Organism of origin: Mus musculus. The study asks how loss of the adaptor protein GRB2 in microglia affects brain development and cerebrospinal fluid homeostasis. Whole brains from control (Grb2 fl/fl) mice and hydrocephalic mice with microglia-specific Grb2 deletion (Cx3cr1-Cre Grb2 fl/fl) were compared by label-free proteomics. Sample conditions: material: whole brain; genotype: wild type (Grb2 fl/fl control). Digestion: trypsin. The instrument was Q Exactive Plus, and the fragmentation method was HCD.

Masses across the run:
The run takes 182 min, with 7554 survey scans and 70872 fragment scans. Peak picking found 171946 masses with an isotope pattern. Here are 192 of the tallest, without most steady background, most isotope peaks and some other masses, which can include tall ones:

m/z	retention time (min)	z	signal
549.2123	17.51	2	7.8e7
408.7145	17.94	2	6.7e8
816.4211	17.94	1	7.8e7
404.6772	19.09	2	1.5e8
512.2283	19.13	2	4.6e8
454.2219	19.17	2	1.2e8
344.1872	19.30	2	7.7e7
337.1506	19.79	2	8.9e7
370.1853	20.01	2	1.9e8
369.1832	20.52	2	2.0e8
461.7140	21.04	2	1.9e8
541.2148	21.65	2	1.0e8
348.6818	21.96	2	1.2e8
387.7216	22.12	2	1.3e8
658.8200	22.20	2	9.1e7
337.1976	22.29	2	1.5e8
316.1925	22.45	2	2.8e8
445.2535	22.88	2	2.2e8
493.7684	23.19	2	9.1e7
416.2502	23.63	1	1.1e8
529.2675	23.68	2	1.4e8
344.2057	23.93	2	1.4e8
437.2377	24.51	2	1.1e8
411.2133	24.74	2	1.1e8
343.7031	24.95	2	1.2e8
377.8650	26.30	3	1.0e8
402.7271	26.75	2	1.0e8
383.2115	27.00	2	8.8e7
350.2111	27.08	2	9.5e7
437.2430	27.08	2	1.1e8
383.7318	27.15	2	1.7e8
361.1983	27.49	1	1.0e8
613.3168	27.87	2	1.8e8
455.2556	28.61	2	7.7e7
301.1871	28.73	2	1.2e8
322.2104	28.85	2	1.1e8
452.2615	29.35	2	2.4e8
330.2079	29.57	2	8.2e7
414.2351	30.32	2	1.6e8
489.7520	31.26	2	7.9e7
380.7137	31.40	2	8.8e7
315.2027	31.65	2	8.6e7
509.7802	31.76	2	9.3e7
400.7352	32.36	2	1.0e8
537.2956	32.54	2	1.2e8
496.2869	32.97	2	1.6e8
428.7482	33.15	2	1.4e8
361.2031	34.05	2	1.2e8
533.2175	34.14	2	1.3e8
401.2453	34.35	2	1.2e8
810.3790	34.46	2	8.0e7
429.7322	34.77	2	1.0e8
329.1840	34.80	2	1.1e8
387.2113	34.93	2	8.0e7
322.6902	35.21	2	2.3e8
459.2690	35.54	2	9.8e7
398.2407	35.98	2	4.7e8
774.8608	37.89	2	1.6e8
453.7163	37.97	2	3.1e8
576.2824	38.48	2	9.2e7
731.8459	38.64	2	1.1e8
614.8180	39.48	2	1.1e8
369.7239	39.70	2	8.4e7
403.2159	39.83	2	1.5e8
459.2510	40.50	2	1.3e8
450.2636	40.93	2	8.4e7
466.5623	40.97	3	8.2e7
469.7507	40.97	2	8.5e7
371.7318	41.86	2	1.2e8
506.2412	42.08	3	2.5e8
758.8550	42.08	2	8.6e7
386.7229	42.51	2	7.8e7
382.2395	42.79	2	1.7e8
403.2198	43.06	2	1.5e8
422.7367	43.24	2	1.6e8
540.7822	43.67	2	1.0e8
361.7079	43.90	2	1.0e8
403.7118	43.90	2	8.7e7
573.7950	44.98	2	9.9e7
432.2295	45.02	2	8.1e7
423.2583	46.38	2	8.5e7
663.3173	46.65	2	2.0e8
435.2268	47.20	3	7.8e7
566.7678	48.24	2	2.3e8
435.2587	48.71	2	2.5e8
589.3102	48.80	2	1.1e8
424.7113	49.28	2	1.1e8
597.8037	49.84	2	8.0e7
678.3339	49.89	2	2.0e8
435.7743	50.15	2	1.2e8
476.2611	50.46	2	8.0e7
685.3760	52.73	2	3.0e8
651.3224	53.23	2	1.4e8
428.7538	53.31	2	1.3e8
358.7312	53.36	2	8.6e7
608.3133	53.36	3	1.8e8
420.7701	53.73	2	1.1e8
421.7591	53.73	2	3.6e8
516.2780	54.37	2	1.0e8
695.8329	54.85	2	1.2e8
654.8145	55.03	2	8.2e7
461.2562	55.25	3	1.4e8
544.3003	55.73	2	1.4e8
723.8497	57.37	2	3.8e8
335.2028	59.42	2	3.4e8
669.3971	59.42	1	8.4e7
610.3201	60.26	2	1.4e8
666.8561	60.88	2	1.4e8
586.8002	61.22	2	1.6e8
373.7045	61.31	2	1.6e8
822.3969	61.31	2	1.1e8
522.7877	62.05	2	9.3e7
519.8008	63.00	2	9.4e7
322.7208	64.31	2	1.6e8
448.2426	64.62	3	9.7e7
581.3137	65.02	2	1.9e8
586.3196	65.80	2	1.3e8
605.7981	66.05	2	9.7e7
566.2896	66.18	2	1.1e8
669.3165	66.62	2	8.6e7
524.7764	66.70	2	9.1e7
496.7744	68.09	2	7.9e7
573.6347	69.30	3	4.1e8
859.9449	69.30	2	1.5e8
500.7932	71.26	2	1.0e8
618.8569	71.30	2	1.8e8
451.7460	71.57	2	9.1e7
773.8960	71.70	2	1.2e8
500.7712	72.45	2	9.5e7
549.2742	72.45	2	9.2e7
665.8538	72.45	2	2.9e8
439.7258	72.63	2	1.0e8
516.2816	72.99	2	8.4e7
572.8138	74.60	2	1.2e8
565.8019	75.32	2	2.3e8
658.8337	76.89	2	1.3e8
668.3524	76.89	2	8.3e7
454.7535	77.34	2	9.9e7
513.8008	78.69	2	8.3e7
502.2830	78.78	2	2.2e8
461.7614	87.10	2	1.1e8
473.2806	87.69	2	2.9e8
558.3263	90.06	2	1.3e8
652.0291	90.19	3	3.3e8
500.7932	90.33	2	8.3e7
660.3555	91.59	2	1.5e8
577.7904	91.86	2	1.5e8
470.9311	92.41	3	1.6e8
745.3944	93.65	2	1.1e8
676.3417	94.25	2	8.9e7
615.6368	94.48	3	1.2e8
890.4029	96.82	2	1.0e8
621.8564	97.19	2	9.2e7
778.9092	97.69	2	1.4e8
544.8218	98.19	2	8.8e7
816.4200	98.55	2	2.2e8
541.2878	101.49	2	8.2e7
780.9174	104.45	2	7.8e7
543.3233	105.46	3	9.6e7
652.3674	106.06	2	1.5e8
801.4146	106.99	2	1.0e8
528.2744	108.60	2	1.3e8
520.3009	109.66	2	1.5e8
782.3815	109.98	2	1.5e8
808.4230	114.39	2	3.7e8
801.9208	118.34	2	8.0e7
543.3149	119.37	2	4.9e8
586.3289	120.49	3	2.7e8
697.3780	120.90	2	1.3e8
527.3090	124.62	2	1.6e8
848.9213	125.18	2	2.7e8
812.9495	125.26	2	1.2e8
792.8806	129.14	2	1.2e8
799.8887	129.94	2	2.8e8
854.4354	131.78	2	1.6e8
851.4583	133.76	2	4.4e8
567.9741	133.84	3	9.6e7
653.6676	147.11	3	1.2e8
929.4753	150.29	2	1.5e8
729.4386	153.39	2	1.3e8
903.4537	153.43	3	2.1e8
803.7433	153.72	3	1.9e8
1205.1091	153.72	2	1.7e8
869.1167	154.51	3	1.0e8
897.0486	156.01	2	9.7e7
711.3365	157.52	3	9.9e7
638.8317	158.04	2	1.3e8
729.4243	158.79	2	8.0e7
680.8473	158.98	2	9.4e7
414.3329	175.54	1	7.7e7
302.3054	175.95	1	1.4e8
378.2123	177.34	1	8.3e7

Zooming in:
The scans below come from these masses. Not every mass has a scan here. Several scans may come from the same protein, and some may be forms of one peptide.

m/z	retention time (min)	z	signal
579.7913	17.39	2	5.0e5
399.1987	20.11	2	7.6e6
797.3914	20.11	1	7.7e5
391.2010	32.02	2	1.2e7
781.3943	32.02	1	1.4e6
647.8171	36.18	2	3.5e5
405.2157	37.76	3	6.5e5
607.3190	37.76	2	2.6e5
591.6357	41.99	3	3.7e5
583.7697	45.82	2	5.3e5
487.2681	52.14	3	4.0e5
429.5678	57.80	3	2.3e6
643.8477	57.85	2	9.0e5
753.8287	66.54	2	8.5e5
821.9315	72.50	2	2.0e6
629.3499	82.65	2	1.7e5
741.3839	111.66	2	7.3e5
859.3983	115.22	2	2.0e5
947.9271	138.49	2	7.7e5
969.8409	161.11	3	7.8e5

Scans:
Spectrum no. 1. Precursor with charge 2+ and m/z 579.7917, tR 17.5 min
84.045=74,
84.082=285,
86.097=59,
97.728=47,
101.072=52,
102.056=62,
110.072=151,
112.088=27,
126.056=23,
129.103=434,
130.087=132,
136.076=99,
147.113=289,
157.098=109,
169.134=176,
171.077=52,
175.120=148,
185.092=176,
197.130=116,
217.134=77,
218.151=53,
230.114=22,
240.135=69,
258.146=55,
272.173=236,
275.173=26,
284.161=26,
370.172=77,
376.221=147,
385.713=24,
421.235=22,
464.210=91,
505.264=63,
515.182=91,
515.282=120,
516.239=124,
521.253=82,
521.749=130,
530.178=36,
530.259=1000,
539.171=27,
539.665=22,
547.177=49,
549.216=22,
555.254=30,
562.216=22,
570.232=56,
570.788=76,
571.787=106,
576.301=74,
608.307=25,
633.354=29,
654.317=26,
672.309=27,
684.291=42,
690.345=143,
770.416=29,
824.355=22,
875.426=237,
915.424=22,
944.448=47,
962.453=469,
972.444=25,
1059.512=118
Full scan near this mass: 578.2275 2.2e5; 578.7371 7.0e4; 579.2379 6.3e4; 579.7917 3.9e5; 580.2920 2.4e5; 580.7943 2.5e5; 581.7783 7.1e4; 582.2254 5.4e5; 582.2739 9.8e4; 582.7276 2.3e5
Marked peaks: y1 +K at 147.113, y2 +Q at 275.173, y3 +T at 376.221, y4 +E at 505.264, y5 +A at 576.301, y6 +N at 690.345, y8 +GQ at 875.426, y9 +S at 962.453, y10 +P at 1059.512, y10^2 at 530.259, b2 +VP at 197.130, b3 +S at 284.161, b7 at 654.317, y1-H2O at 129.103, y1-NH3 at 130.087, y2-NH3 at 258.146, y9-H2O at 944.448, y10-H2O^2 at 521.253, y10-NH3^2 at 521.749, a2 at 169.134, precursor-H2O^2 at 570.788, int(PS-CO) at 157.098, int(PS) at 185.092, int(TQ) at 230.114, int(PSGQ) at 370.172, int(PSGQNA) at 555.254, imm E-H2O at 84.045, imm K-NH3 at 84.082, imm Q at 101.072, imm E at 102.056
Possible identities:
* VPSGQNAETQK (99%)
Source protein: N-alpha-acetyltransferase 50 (Naa50, Q6PGB6)

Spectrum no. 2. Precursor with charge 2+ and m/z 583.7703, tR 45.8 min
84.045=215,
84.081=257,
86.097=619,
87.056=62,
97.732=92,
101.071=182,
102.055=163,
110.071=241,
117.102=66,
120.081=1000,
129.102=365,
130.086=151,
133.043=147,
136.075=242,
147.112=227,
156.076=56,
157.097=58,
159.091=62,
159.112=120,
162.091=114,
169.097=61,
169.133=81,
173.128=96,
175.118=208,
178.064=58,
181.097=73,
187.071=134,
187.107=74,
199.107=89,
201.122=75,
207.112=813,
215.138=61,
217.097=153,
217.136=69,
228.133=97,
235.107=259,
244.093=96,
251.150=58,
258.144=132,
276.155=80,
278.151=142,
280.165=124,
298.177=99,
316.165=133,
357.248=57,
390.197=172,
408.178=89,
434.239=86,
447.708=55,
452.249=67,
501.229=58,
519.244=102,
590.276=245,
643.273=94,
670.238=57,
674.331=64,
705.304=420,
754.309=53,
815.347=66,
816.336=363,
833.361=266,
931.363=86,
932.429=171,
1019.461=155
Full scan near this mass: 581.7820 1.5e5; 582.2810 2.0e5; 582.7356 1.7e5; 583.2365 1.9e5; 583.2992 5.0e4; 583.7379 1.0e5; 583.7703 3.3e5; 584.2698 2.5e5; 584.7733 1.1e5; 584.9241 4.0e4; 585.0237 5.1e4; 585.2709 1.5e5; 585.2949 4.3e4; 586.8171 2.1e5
Marked peaks: y1 +K at 147.112, y2 +E at 276.155, y3 +N at 390.197, y4 +E at 519.244, y5 +A at 590.276, y6 +D at 705.304, y7 +Q at 833.361, y8 +V at 932.429, y9 +S at 1019.461, b2 +FS at 235.107, y1-H2O at 129.102, y1-NH3 at 130.086, y2-H2O at 258.144, y4-H2O at 501.229, y7-H2O at 815.347, y7-NH3 at 816.336, y7-H2O^2 at 408.178, b2-H2O at 217.097, b3-H2O at 316.165, a2 at 207.112, int(SV-CO) at 159.112, int(SV-H2O) at 169.097, int(DA) at 187.071, int(SV) at 187.107, int(VQ) at 228.133, int(QD) at 244.093, imm E-H2O at 84.045, imm K-NH3 at 84.081, imm N at 87.056, imm Q at 101.071, imm E at 102.055, imm F at 120.081
Possible identities:
* FSVQDAENEK (99%)
Source protein: Zinc transporter ZIP10 (Slc39a10, Q6P5F6)

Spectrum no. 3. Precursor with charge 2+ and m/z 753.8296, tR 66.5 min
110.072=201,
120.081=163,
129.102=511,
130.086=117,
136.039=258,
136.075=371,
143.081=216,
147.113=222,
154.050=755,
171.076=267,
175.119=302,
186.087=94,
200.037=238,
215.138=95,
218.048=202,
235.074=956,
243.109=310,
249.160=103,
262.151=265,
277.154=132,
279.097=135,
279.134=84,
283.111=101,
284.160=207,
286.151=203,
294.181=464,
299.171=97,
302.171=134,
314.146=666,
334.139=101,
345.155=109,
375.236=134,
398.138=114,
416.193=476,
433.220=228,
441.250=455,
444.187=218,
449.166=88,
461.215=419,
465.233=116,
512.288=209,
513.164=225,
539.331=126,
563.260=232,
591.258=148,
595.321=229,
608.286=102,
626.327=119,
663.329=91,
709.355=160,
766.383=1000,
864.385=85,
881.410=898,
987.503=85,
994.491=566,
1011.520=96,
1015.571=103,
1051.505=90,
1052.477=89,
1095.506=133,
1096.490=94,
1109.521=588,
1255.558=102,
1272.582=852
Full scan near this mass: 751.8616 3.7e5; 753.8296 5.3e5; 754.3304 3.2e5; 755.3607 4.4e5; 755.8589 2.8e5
Marked peaks: y1 +R at 175.119, y2 +S at 262.151, y3 +I at 375.236, y5 +GY at 595.321, y7 +GN at 766.383, y8 +D at 881.410, y9 +L at 994.491, y10 +D at 1109.521, y11 +Y at 1272.582, b2 +SM(ox) at 235.074, b3 +Y at 398.138, b4 +D at 513.164, y8-NH3 at 864.385, y11-NH3 at 1255.558, b2-CH4SO at 171.076, b3-CH4SO at 334.139, b4-CH4SO at 449.166, int(YI-CO) at 249.160, int(YI) at 277.154, int(YD) at 279.097, imm Y at 136.075
Possible identities:
* SM(ox)YDLDGNGYISR (99%)
Source protein: Neuron-specific calcium-binding protein hippocalcin (Hpca, P84075) (or a close relative)

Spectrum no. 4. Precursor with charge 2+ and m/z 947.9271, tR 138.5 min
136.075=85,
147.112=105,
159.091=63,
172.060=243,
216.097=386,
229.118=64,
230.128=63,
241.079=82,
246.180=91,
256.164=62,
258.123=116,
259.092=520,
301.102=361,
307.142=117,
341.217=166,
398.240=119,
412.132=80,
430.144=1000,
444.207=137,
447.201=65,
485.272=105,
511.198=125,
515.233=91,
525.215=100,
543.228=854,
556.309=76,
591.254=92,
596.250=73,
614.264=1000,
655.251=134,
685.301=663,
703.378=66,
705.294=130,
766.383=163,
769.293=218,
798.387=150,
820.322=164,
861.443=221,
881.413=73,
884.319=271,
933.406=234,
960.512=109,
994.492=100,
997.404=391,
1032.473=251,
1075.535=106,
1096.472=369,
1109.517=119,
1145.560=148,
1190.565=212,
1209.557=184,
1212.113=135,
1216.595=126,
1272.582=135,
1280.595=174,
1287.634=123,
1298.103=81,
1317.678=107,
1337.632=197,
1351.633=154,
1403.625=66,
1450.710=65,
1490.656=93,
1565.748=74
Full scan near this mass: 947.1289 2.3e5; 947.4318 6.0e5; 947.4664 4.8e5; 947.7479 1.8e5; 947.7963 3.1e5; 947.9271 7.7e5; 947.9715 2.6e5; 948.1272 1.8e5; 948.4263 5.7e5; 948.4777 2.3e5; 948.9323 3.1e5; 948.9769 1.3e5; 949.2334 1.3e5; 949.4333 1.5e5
Against scan 3, the neutral mass is about 388.19 Da heavier. Recurring here: scan 3's y7, y8, y9, y10 and y11.
Marked peaks: y7 at 766.383, y8 +D at 881.413, y9 +L at 994.492, y10 +D at 1109.517, y11 +Y at 1272.582, y12 +M at 1403.625, y13 +S at 1490.656, b2 +WA at 258.123, a2 at 230.128, imm Y at 136.075, imm W at 159.091
Possible identities:
* WAFSMYDLDGNGYISR (90%)
Source protein: Neuron-specific calcium-binding protein hippocalcin (Hpca, P84075) (or a close relative)

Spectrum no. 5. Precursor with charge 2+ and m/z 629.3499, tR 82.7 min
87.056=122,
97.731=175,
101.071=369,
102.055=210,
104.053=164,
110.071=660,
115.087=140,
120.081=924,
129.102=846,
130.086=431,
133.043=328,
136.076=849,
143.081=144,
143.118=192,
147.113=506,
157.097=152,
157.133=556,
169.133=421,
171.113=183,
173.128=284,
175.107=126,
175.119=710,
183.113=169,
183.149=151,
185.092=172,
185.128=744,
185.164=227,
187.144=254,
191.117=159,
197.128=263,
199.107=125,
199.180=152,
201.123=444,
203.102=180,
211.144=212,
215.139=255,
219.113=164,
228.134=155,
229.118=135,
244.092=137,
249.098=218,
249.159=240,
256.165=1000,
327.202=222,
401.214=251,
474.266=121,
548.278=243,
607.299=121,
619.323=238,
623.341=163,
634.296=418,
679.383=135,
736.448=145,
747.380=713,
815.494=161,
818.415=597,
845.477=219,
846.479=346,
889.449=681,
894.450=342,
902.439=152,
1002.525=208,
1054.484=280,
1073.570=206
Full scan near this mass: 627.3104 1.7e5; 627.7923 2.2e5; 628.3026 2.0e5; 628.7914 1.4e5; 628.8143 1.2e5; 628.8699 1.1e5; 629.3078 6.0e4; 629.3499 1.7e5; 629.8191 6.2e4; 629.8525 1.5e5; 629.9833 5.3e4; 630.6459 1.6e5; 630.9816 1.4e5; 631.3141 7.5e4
Marked peaks: y1 +R at 175.119, y3 +PE at 401.214, y4 +F at 548.278, y5 +A at 619.323, y6 +Q at 747.380, y7 +A at 818.415, y8 +A at 889.449, y9 +L at 1002.525, y10 +A at 1073.570, b2 +LA at 185.128, b3 +A at 256.165, a2 at 157.133, int(AALA) at 327.202, imm Q at 101.071, imm E at 102.055, imm F at 120.081
Possible identities:
* LAALAAQAFPER (99%)
Source protein: Tripartite motif-containing protein 3 (Trim3, Q9R1R2)

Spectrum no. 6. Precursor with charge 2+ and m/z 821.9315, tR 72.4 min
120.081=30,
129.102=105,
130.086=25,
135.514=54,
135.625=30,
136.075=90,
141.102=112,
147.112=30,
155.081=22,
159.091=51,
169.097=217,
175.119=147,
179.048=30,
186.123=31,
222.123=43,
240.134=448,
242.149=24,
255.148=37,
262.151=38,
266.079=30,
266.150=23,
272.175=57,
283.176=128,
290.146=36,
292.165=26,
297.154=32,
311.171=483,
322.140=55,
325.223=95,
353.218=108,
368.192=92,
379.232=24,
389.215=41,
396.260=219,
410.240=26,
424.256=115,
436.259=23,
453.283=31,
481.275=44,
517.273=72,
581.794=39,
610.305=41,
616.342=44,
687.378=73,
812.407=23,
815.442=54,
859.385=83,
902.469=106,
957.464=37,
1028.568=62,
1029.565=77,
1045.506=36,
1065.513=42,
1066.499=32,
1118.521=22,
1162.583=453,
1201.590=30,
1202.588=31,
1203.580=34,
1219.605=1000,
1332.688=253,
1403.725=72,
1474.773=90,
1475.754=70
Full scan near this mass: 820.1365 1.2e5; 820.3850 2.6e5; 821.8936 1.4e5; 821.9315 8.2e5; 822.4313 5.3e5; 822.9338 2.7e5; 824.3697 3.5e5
Marked peaks: y1 +R at 175.119, y2 +D at 290.146, y3 +V at 389.215, y4 +Q at 517.273, y5 +V at 616.342, y6 +A at 687.378, y7 +Q at 815.442, y8 +S at 902.469, y10 +PY at 1162.583, y10^2 at 581.794, y11 +G at 1219.605, y11^2 at 610.305, y12 +I at 1332.688, y13 +A at 1403.725, y14 +A at 1474.773, b2 +AP at 169.097, b3 +A at 240.134, b4 +A at 311.171, b5 +I at 424.256, b6 +G at 481.275, y11-H2O at 1201.590, y11-NH3 at 1202.588, b3-H2O at 222.123, a2 at 141.102, a4 at 283.176, a5 at 396.260, a6 at 453.283, int(GP) at 155.081, int(AIG) at 242.149, int(PAAI) at 353.218, int(PAAIG) at 410.240, imm Y at 136.075
Possible identities:
* APAAIGPYSQAVQVDR (99%)
Source protein: 2-iminobutanoate/2-iminopropanoate deaminase (Rida, P52760)

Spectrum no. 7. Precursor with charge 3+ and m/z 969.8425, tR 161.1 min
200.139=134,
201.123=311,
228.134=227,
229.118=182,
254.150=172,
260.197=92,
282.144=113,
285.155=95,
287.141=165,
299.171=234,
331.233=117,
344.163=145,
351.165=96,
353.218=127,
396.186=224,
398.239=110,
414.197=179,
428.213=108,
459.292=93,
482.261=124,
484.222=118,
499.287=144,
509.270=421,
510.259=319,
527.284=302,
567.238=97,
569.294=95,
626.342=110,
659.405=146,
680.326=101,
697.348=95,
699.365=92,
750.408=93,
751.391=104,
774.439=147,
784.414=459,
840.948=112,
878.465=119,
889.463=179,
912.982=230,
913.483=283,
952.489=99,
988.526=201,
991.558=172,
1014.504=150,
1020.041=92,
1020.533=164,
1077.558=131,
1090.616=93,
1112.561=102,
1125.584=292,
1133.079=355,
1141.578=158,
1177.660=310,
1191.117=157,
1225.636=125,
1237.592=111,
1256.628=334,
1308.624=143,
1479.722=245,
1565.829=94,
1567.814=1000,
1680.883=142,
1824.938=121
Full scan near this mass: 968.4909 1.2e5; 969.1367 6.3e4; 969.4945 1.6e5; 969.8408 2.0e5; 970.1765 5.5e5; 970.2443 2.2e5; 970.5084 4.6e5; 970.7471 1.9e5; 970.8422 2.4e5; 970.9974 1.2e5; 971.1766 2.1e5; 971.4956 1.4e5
Marked peaks: y2 +IK at 260.197, y3 +A at 331.233, y4 +Q at 459.292, y6 +SL at 659.405, y7 +D at 774.439, y8 +D at 889.463, y9 +V at 988.526, y10 +H at 1125.584, y11 +M at 1256.628, y14 +PTI at 1567.814, y14^2 at 784.414, y15 +L at 1680.883, y15^2 at 840.948, y17 +GS at 1824.938, y17^2 at 912.982, y19^2 +TL at 1020.041, y20^2 +D at 1077.558, y21^2 +Q at 1141.578, y22^2 +V at 1191.117, b2 +EV at 229.118, b4 +AN at 414.197, b5 +L at 527.284, b6 +V at 626.342, y21-NH3^2 at 1133.079, b3-H2O at 282.144, b4-H2O at 396.186, b5-H2O at 509.270, b5-NH3 at 510.259, b9-H2O at 952.489, a2 at 201.123, a5 at 499.287, int(NL-CO) at 200.139, int(NL) at 228.134, int(VAN) at 285.155, int(ANL) at 299.171, int(VANL) at 398.239, y17^2 iso1 at 913.483
Possible identities:
* EVANLVQDTLGSLPTIMHVDDSLQAIK (99%)
Source protein: Dedicator of cytokinesis protein 4 (Dock4, P59764)

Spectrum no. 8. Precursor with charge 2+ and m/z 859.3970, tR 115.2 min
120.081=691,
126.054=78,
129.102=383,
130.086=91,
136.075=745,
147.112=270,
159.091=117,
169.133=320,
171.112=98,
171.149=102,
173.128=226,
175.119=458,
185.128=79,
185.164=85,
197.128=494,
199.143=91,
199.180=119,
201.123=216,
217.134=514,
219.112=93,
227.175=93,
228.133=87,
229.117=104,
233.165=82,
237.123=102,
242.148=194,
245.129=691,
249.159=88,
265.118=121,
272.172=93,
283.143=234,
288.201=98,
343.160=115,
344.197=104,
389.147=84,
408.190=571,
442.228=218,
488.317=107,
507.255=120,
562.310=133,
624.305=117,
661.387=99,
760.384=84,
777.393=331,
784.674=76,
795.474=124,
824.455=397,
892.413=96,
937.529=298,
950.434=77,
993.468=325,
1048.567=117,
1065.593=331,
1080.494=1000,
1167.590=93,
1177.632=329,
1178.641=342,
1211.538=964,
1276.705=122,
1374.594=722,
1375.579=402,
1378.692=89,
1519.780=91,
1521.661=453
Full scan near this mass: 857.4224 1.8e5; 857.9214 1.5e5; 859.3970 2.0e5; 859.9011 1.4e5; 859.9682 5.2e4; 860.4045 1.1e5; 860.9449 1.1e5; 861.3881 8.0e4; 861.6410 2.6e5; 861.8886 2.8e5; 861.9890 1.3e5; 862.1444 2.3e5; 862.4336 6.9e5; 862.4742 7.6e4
Marked peaks: y1 +R at 175.119, y2 +L at 288.201, y4 +SI at 488.317, y6 +C(cam)E at 777.393, y7 +D at 892.413, y8 +T at 993.468, y9 +S at 1080.494, y10 +M at 1211.538, y11 +Y at 1374.594, y12 +F at 1521.661, b2 +VP at 197.128, b3 +F at 344.197, b4 +Y at 507.255, a2 at 169.133, int(SI-CO) at 173.128, int(IL-CO) at 199.180, int(SI) at 201.123, int(PF-CO) at 217.134, int(IL) at 227.175, int(PF) at 245.129, int(PFY) at 408.190, imm F at 120.081, imm Y at 136.075
Possible identities:
* VPFYMSTDC(cam)ESILR (99%)
Source protein: MAP/microtubule affinity-regulating kinase 4 (Mark4, Q8CIP4)

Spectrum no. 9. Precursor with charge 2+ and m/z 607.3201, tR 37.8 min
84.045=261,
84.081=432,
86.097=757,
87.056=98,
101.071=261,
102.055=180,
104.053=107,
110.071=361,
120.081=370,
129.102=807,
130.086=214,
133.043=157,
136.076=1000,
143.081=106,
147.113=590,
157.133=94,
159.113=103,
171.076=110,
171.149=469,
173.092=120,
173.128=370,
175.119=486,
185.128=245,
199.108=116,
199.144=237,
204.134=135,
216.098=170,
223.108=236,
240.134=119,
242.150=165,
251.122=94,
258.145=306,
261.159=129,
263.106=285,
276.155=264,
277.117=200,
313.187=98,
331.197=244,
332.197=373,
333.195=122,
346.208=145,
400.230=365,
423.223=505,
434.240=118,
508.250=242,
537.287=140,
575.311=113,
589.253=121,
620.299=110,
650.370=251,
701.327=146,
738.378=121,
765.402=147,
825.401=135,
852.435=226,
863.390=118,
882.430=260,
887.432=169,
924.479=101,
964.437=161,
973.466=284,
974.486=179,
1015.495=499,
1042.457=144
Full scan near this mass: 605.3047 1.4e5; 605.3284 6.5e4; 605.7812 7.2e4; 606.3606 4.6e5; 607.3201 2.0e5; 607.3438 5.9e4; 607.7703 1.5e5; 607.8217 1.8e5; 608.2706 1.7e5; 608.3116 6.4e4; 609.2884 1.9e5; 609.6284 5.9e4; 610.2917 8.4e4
Marked peaks: y1 +R at 175.119, y3 +PQ at 400.230, y4 +H at 537.287, y5 +L at 650.370, y6 +D at 765.402, y7 +S at 852.435, y8 +Y at 1015.495, y8^2 at 508.250, b2 +VV at 199.144, a2 at 171.149, imm Q-NH3 at 84.045, imm L/I at 86.097, imm Q at 101.071, imm H at 110.071, imm Y at 136.076
Possible identities:
* VVYSDLHPQR (99%)
Source protein: Hyccin 2 (Hycc2, Q8C729)

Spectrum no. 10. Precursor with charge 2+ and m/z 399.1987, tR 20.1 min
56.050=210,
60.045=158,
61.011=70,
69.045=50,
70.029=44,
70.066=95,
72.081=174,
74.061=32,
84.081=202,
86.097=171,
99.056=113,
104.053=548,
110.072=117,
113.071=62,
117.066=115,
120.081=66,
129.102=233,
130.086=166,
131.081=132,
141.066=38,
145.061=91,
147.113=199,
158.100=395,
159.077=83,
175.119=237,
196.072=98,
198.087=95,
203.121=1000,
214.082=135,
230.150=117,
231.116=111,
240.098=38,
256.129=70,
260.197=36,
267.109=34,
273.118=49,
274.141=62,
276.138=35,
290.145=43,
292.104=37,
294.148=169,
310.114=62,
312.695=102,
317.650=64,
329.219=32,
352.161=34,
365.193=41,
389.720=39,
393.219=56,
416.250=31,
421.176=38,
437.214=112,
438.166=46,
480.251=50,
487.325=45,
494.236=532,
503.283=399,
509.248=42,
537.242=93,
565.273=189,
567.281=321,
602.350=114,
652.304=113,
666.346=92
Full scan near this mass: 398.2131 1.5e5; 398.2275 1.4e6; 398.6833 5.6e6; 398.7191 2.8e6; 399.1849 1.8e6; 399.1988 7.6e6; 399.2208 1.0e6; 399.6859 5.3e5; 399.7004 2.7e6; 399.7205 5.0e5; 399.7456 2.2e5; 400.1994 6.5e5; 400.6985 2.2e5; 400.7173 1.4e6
Marked peaks: y1 +K at 147.113, y2 +M(ox) at 294.148, y3 +V at 393.219, y4 +S at 480.251, y5 +S at 567.281, y6 +V at 666.346, b2 +MV at 231.116, y1-H2O at 129.102, y1-NH3 at 130.086, y2-CH4SO at 230.150, y2-H2O at 276.138, y3-CH4SO at 329.219, y4-CH4SO at 416.250, y5-CH4SO at 503.283, y6-CH4SO at 602.350, a2 at 203.121, int(VSS-H2O) at 256.129, int(VSS) at 274.141, int(SSVM(ox)) at 421.176, imm S at 60.045, imm V at 72.081, imm K-NH3 at 84.081, imm M at 104.053
Possible identities:
* MVSSVM(ox)K (99%)
Source protein: Neuron-specific calcium-binding protein hippocalcin (Hpca, P84075) (or a close relative)

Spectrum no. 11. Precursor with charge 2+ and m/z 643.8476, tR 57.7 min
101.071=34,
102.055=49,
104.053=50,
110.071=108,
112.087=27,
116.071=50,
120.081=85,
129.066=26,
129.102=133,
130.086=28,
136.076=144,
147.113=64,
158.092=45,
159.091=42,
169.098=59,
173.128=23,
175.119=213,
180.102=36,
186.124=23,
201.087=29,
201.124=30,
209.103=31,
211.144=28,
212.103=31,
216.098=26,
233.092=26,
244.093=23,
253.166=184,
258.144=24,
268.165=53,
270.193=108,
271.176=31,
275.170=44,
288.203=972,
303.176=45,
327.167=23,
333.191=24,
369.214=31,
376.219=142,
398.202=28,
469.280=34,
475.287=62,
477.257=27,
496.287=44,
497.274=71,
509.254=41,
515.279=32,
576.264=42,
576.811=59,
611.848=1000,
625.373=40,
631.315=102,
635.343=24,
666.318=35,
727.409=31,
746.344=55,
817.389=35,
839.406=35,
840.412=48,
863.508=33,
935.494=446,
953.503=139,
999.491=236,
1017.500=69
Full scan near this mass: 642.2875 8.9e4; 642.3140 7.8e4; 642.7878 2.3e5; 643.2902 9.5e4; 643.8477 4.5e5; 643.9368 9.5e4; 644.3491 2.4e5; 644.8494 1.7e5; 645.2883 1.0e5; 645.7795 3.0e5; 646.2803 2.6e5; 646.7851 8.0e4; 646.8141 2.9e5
Marked peaks: y1 +R at 175.119, y2 +L at 288.203, y8 at 1017.500, y8^2 at 509.254, b2 +LR at 270.193, b4 +PE at 496.287, b8 at 999.491, y1-NH3 at 158.092, y2-NH3 at 271.176, y6-CH4SO at 727.409, y8-CH4SO at 953.503, y8-CH4SO^2 at 477.257, b2-NH3 at 253.166, b8-CH4SO at 935.494, precursor-CH4SO^2 at 611.848, imm Q at 101.071, imm E at 102.055, imm M at 104.053, imm R-NH3 at 112.087
Possible identities:
* LRPEM(ox)LQDLR (90%)
Source protein: Neuron-specific calcium-binding protein hippocalcin (Hpca, P84075)

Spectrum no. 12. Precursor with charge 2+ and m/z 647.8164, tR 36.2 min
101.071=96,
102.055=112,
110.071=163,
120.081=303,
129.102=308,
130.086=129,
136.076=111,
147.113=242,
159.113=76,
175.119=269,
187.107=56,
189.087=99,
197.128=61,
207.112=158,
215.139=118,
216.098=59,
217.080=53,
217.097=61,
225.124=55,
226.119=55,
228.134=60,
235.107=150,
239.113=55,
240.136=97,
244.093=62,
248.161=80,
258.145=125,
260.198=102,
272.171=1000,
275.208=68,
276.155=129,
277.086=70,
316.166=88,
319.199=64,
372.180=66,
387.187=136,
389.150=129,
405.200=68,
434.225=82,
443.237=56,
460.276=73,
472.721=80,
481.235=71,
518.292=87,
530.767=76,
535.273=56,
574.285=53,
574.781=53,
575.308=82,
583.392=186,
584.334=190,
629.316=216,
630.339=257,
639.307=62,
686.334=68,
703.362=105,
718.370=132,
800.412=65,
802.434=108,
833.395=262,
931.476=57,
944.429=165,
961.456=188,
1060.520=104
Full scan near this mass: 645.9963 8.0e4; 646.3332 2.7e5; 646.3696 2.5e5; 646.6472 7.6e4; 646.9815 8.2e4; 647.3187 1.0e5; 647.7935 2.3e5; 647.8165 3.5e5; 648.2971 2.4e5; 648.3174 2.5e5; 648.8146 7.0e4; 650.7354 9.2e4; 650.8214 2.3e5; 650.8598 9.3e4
Compared with scan 2, this peptide measures about 128.09 Da heavier. Shared peaks include that scan's b2 and y1. Moved by the same mass: scan 2's y3 to 518.292 (y4 here), y5 to 718.370 (y6 here), y6 to 833.395 (y7 here), y7 to 961.456 (y8 here), y8 to 1060.520 (y9 here).
Marked peaks: y1 +K at 147.113, y2 +K at 275.208, y4 +NE at 518.292, y6 +AE at 718.370, y7 +D at 833.395, y8 +Q at 961.456, y8^2 at 481.235, y9 +V at 1060.520, y9^2 at 530.767, y10^2 +S at 574.285, b2 +FS at 235.107, y1-H2O at 129.102, y1-NH3 at 130.086, y8-NH3 at 944.429, y8-NH3^2 at 472.721, b2-H2O at 217.097, b3-H2O at 316.166, a2 at 207.112, precursor-NH3^2 at 639.307, imm Q at 101.071, imm E at 102.055, imm F at 120.081, y10^2 iso1 at 574.781
Possible identities:
* FSVQDAENEKK (99%)
Source protein: Zinc transporter ZIP10 (Slc39a10, Q6P5F6)

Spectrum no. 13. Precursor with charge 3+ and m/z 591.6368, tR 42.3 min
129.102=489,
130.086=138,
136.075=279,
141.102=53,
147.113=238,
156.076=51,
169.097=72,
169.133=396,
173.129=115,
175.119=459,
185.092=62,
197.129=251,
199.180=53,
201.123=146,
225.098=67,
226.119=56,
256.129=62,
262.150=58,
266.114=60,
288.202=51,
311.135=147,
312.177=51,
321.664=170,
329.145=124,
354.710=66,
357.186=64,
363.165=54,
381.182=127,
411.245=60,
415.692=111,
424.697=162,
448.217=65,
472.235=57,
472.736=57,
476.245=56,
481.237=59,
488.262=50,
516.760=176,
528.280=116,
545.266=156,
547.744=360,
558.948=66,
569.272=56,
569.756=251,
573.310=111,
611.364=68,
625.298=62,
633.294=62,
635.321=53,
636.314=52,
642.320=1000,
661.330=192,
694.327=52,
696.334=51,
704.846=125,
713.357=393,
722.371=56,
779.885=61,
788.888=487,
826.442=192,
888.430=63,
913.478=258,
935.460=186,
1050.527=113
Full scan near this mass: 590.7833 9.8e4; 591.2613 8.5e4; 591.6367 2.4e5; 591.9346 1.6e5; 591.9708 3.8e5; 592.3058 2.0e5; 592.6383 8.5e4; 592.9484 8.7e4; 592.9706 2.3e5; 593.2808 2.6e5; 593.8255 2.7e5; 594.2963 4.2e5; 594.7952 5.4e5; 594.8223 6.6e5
Marked peaks: y1 +R at 175.119, y4 +SGE at 448.217, y5 +P at 545.266, y6 +P at 642.320, y6^2 at 321.664, y7 +A at 713.357, y7^2 at 357.186, y8 +L at 826.442, y9 +S at 913.478, y10 +H at 1050.527, y13^2 +PSS at 661.330, y14^2 +S at 704.846, y16^2 +PA at 788.888, b2 +VP at 197.129, y6-NH3 at 625.298, y7-NH3 at 696.334, y10-H2O^2 at 516.760, y16-H2O^2 at 779.885, a2 at 169.133, int(PA-CO) at 141.102, int(PA) at 169.097, int(SL-CO) at 173.129, int(SP) at 185.092, int(SL) at 201.123, int(SH) at 225.098, int(PAS) at 256.129
Possible identities:
* VPPASPSSHSLAPPSGER (99%)
Source protein: MAP/microtubule affinity-regulating kinase 4 (Mark4, Q8CIP4)

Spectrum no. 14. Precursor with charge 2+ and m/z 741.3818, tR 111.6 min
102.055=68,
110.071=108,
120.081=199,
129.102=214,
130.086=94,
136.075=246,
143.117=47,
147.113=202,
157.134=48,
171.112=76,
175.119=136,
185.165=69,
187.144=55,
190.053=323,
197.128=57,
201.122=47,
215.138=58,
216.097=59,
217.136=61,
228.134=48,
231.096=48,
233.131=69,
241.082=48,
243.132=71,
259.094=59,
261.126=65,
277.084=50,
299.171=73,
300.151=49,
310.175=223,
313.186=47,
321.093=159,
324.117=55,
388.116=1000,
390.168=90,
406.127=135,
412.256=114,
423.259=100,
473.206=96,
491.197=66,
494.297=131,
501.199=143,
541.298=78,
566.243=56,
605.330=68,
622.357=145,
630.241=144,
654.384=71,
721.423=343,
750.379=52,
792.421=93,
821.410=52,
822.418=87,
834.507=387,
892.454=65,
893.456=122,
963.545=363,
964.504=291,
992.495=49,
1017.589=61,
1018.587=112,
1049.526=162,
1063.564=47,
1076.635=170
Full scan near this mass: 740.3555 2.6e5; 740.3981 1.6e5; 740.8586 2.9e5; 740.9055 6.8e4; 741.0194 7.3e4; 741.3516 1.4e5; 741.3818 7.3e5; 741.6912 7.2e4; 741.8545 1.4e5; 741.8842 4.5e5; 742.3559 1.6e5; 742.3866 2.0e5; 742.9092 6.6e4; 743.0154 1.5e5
Marked peaks: y1 +K at 147.113, y2 +Y at 310.175, y3 +I at 423.259, y4 +A at 494.297, y5 +Q at 622.357, y6 +V at 721.423, y7 +I at 834.507, y8 +E at 963.545, y9 +L at 1076.635, b2 +EE at 259.094, b3 +M(ox) at 406.127, y1-H2O at 129.102, y1-NH3 at 130.086, y5-NH3 at 605.330, b2-H2O at 241.082, b3-H2O at 388.116, b4-H2O at 501.199, b5-H2O at 630.241, a1 at 102.055, a2 at 231.096, int(LE-CO) at 215.138, int(VQ) at 228.134, int(M(ox)L-CO) at 233.131, int(LE) at 243.132, int(M(ox)L) at 261.126, int(EM(ox)) at 277.084, int(VQA) at 299.171, int(QAI) at 313.186, int(EM(ox)L) at 390.168, int(IVQA) at 412.256, imm Y at 136.075
Possible identities:
* EEM(ox)LEIVQAIYK (99%)
Source protein: Neuron-specific calcium-binding protein hippocalcin (Hpca, P84075)

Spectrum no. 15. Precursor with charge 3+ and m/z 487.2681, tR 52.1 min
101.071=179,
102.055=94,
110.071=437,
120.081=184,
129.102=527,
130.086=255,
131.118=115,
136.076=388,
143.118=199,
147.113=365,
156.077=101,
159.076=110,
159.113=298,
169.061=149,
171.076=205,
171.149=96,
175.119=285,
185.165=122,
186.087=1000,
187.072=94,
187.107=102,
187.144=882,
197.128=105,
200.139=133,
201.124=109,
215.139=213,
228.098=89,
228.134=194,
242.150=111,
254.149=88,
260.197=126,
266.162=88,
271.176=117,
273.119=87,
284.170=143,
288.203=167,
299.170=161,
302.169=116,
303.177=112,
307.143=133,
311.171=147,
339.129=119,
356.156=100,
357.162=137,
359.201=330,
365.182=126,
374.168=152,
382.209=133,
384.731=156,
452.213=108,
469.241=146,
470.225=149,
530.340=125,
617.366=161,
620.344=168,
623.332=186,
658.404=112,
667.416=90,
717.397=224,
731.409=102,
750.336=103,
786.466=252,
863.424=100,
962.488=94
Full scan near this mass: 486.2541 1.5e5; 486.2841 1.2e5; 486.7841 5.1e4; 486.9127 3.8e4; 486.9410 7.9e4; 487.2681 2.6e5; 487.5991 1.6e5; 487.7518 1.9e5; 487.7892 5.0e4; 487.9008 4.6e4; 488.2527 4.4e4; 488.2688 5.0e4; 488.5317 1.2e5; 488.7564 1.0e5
Marked peaks: y1 +K at 147.113, y2 +H at 284.170, y11^2 at 623.332, b2 +TL at 215.139, y1-H2O at 129.102, y1-NH3 at 130.086, y2-H2O at 266.162, b2-H2O at 197.128, a2 at 187.144, imm E at 102.055, imm H at 110.071
Possible identities:
* TLPDGTHELIVHK (90%)
Source protein: Dedicator of cytokinesis protein 4 (Dock4, P59764)

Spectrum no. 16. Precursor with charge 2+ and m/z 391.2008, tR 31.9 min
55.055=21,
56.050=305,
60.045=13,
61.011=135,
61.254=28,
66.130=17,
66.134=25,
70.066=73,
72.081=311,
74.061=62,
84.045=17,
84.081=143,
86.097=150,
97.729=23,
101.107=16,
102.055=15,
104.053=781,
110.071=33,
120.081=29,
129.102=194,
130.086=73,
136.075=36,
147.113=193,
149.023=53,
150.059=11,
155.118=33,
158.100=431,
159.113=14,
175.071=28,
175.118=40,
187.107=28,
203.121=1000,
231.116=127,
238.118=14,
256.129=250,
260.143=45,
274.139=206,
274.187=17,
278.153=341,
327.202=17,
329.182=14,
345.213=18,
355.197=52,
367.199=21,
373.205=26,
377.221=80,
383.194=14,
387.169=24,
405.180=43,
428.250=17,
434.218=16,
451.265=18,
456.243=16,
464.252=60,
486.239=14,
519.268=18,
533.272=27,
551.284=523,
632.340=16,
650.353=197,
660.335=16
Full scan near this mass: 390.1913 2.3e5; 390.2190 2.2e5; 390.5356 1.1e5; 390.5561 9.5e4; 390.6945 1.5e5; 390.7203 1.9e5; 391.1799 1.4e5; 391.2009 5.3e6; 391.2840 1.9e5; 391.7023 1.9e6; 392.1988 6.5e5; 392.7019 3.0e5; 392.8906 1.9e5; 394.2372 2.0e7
Compared with scan 10, this peptide measures about 16.00 Da lighter. Recurring here: scan 10's b2 and y1. Shifted by that mass: that scan's y2 to 278.153, y3 to 377.221, y4 to 464.252, y5 to 551.284, y6 to 650.353.
Marked peaks: y1 +K at 147.113, y2 +M at 278.153, y3 +V at 377.221, y4 +S at 464.252, y5 +S at 551.284, y6 +V at 650.353, b2 +MV at 231.116, b4 +SS at 405.180, y1-H2O at 129.102, y1-NH3 at 130.086, y2-H2O at 260.143, y5-H2O at 533.272, y6-H2O at 632.340, b4-H2O at 387.169, b5-H2O at 486.239, a2 at 203.121, int(VS-CO) at 159.113, int(SS) at 175.071, int(VS) at 187.107, int(VSS-H2O) at 256.129, int(VSS) at 274.139, int(VSSV) at 373.205, imm S at 60.045, imm V at 72.081, imm K-NH3 at 84.081, imm K at 101.107, imm M at 104.053
Possible identities:
* MVSSVMK (99%)
Source protein: Neuron-specific calcium-binding protein hippocalcin (Hpca, P84075) (or a close relative)

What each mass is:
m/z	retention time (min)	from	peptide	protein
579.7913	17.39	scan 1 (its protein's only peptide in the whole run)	VPSGQNAETQK	Naa50 (rests on one peptide)
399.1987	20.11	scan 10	MVSSVM(ox)K	Hpca (or a close relative)
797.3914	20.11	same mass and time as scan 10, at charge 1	MVSSVM(ox)K	Hpca (or a close relative)
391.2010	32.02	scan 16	MVSSVMK	Hpca (or a close relative)
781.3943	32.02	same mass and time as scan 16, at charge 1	MVSSVMK	Hpca (or a close relative)
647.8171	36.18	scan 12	FSVQDAENEKK	Slc39a10
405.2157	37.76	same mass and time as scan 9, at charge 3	VVYSDLHPQR	Hycc2
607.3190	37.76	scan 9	VVYSDLHPQR	Hycc2
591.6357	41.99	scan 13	VPPASPSSHSLAPPSGER	Mark4
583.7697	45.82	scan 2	FSVQDAENEK	Slc39a10
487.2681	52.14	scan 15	TLPDGTHELIVHK	Dock4
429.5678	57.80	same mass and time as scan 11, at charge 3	LRPEM(ox)LQDLR	Hpca
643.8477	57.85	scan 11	LRPEM(ox)LQDLR	Hpca
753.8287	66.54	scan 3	SM(ox)YDLDGNGYISR	Hpca (or a close relative)
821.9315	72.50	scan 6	APAAIGPYSQAVQVDR	Rida
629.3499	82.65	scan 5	LAALAAQAFPER	Trim3
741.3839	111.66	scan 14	EEM(ox)LEIVQAIYK	Hpca
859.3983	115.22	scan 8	VPFYMSTDC(cam)ESILR	Mark4
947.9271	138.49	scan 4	WAFSMYDLDGNGYISR	Hpca (or a close relative)
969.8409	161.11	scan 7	EVANLVQDTLGSLPTIMHVDDSLQAIK	Dock4

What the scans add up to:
- Scans 2 and 12: 2 peptides of Zinc transporter ZIP10 (Slc39a10, Q6P5F6). These scans cover residues 51-61 of its 833 residues.
- Scans 3, 4, 10, 11, 14 and 16: 5 peptides of Neuron-specific calcium-binding protein hippocalcin (Hpca, P84075). These scans cover residues 8-17 and 103-137 of its 193 residues. 3 of the peptides could also come from a close relative.
- Scans 7 and 15: 2 peptides of Dedicator of cytokinesis protein 4 (Dock4, P59764). These scans cover residues 517-529 and 782-808 of its 1978 residues.
- Scans 8 and 13: 2 peptides of MAP/microtubule affinity-regulating kinase 4 (Mark4, Q8CIP4). These scans cover residues 275-288 and 539-556 of its 752 residues.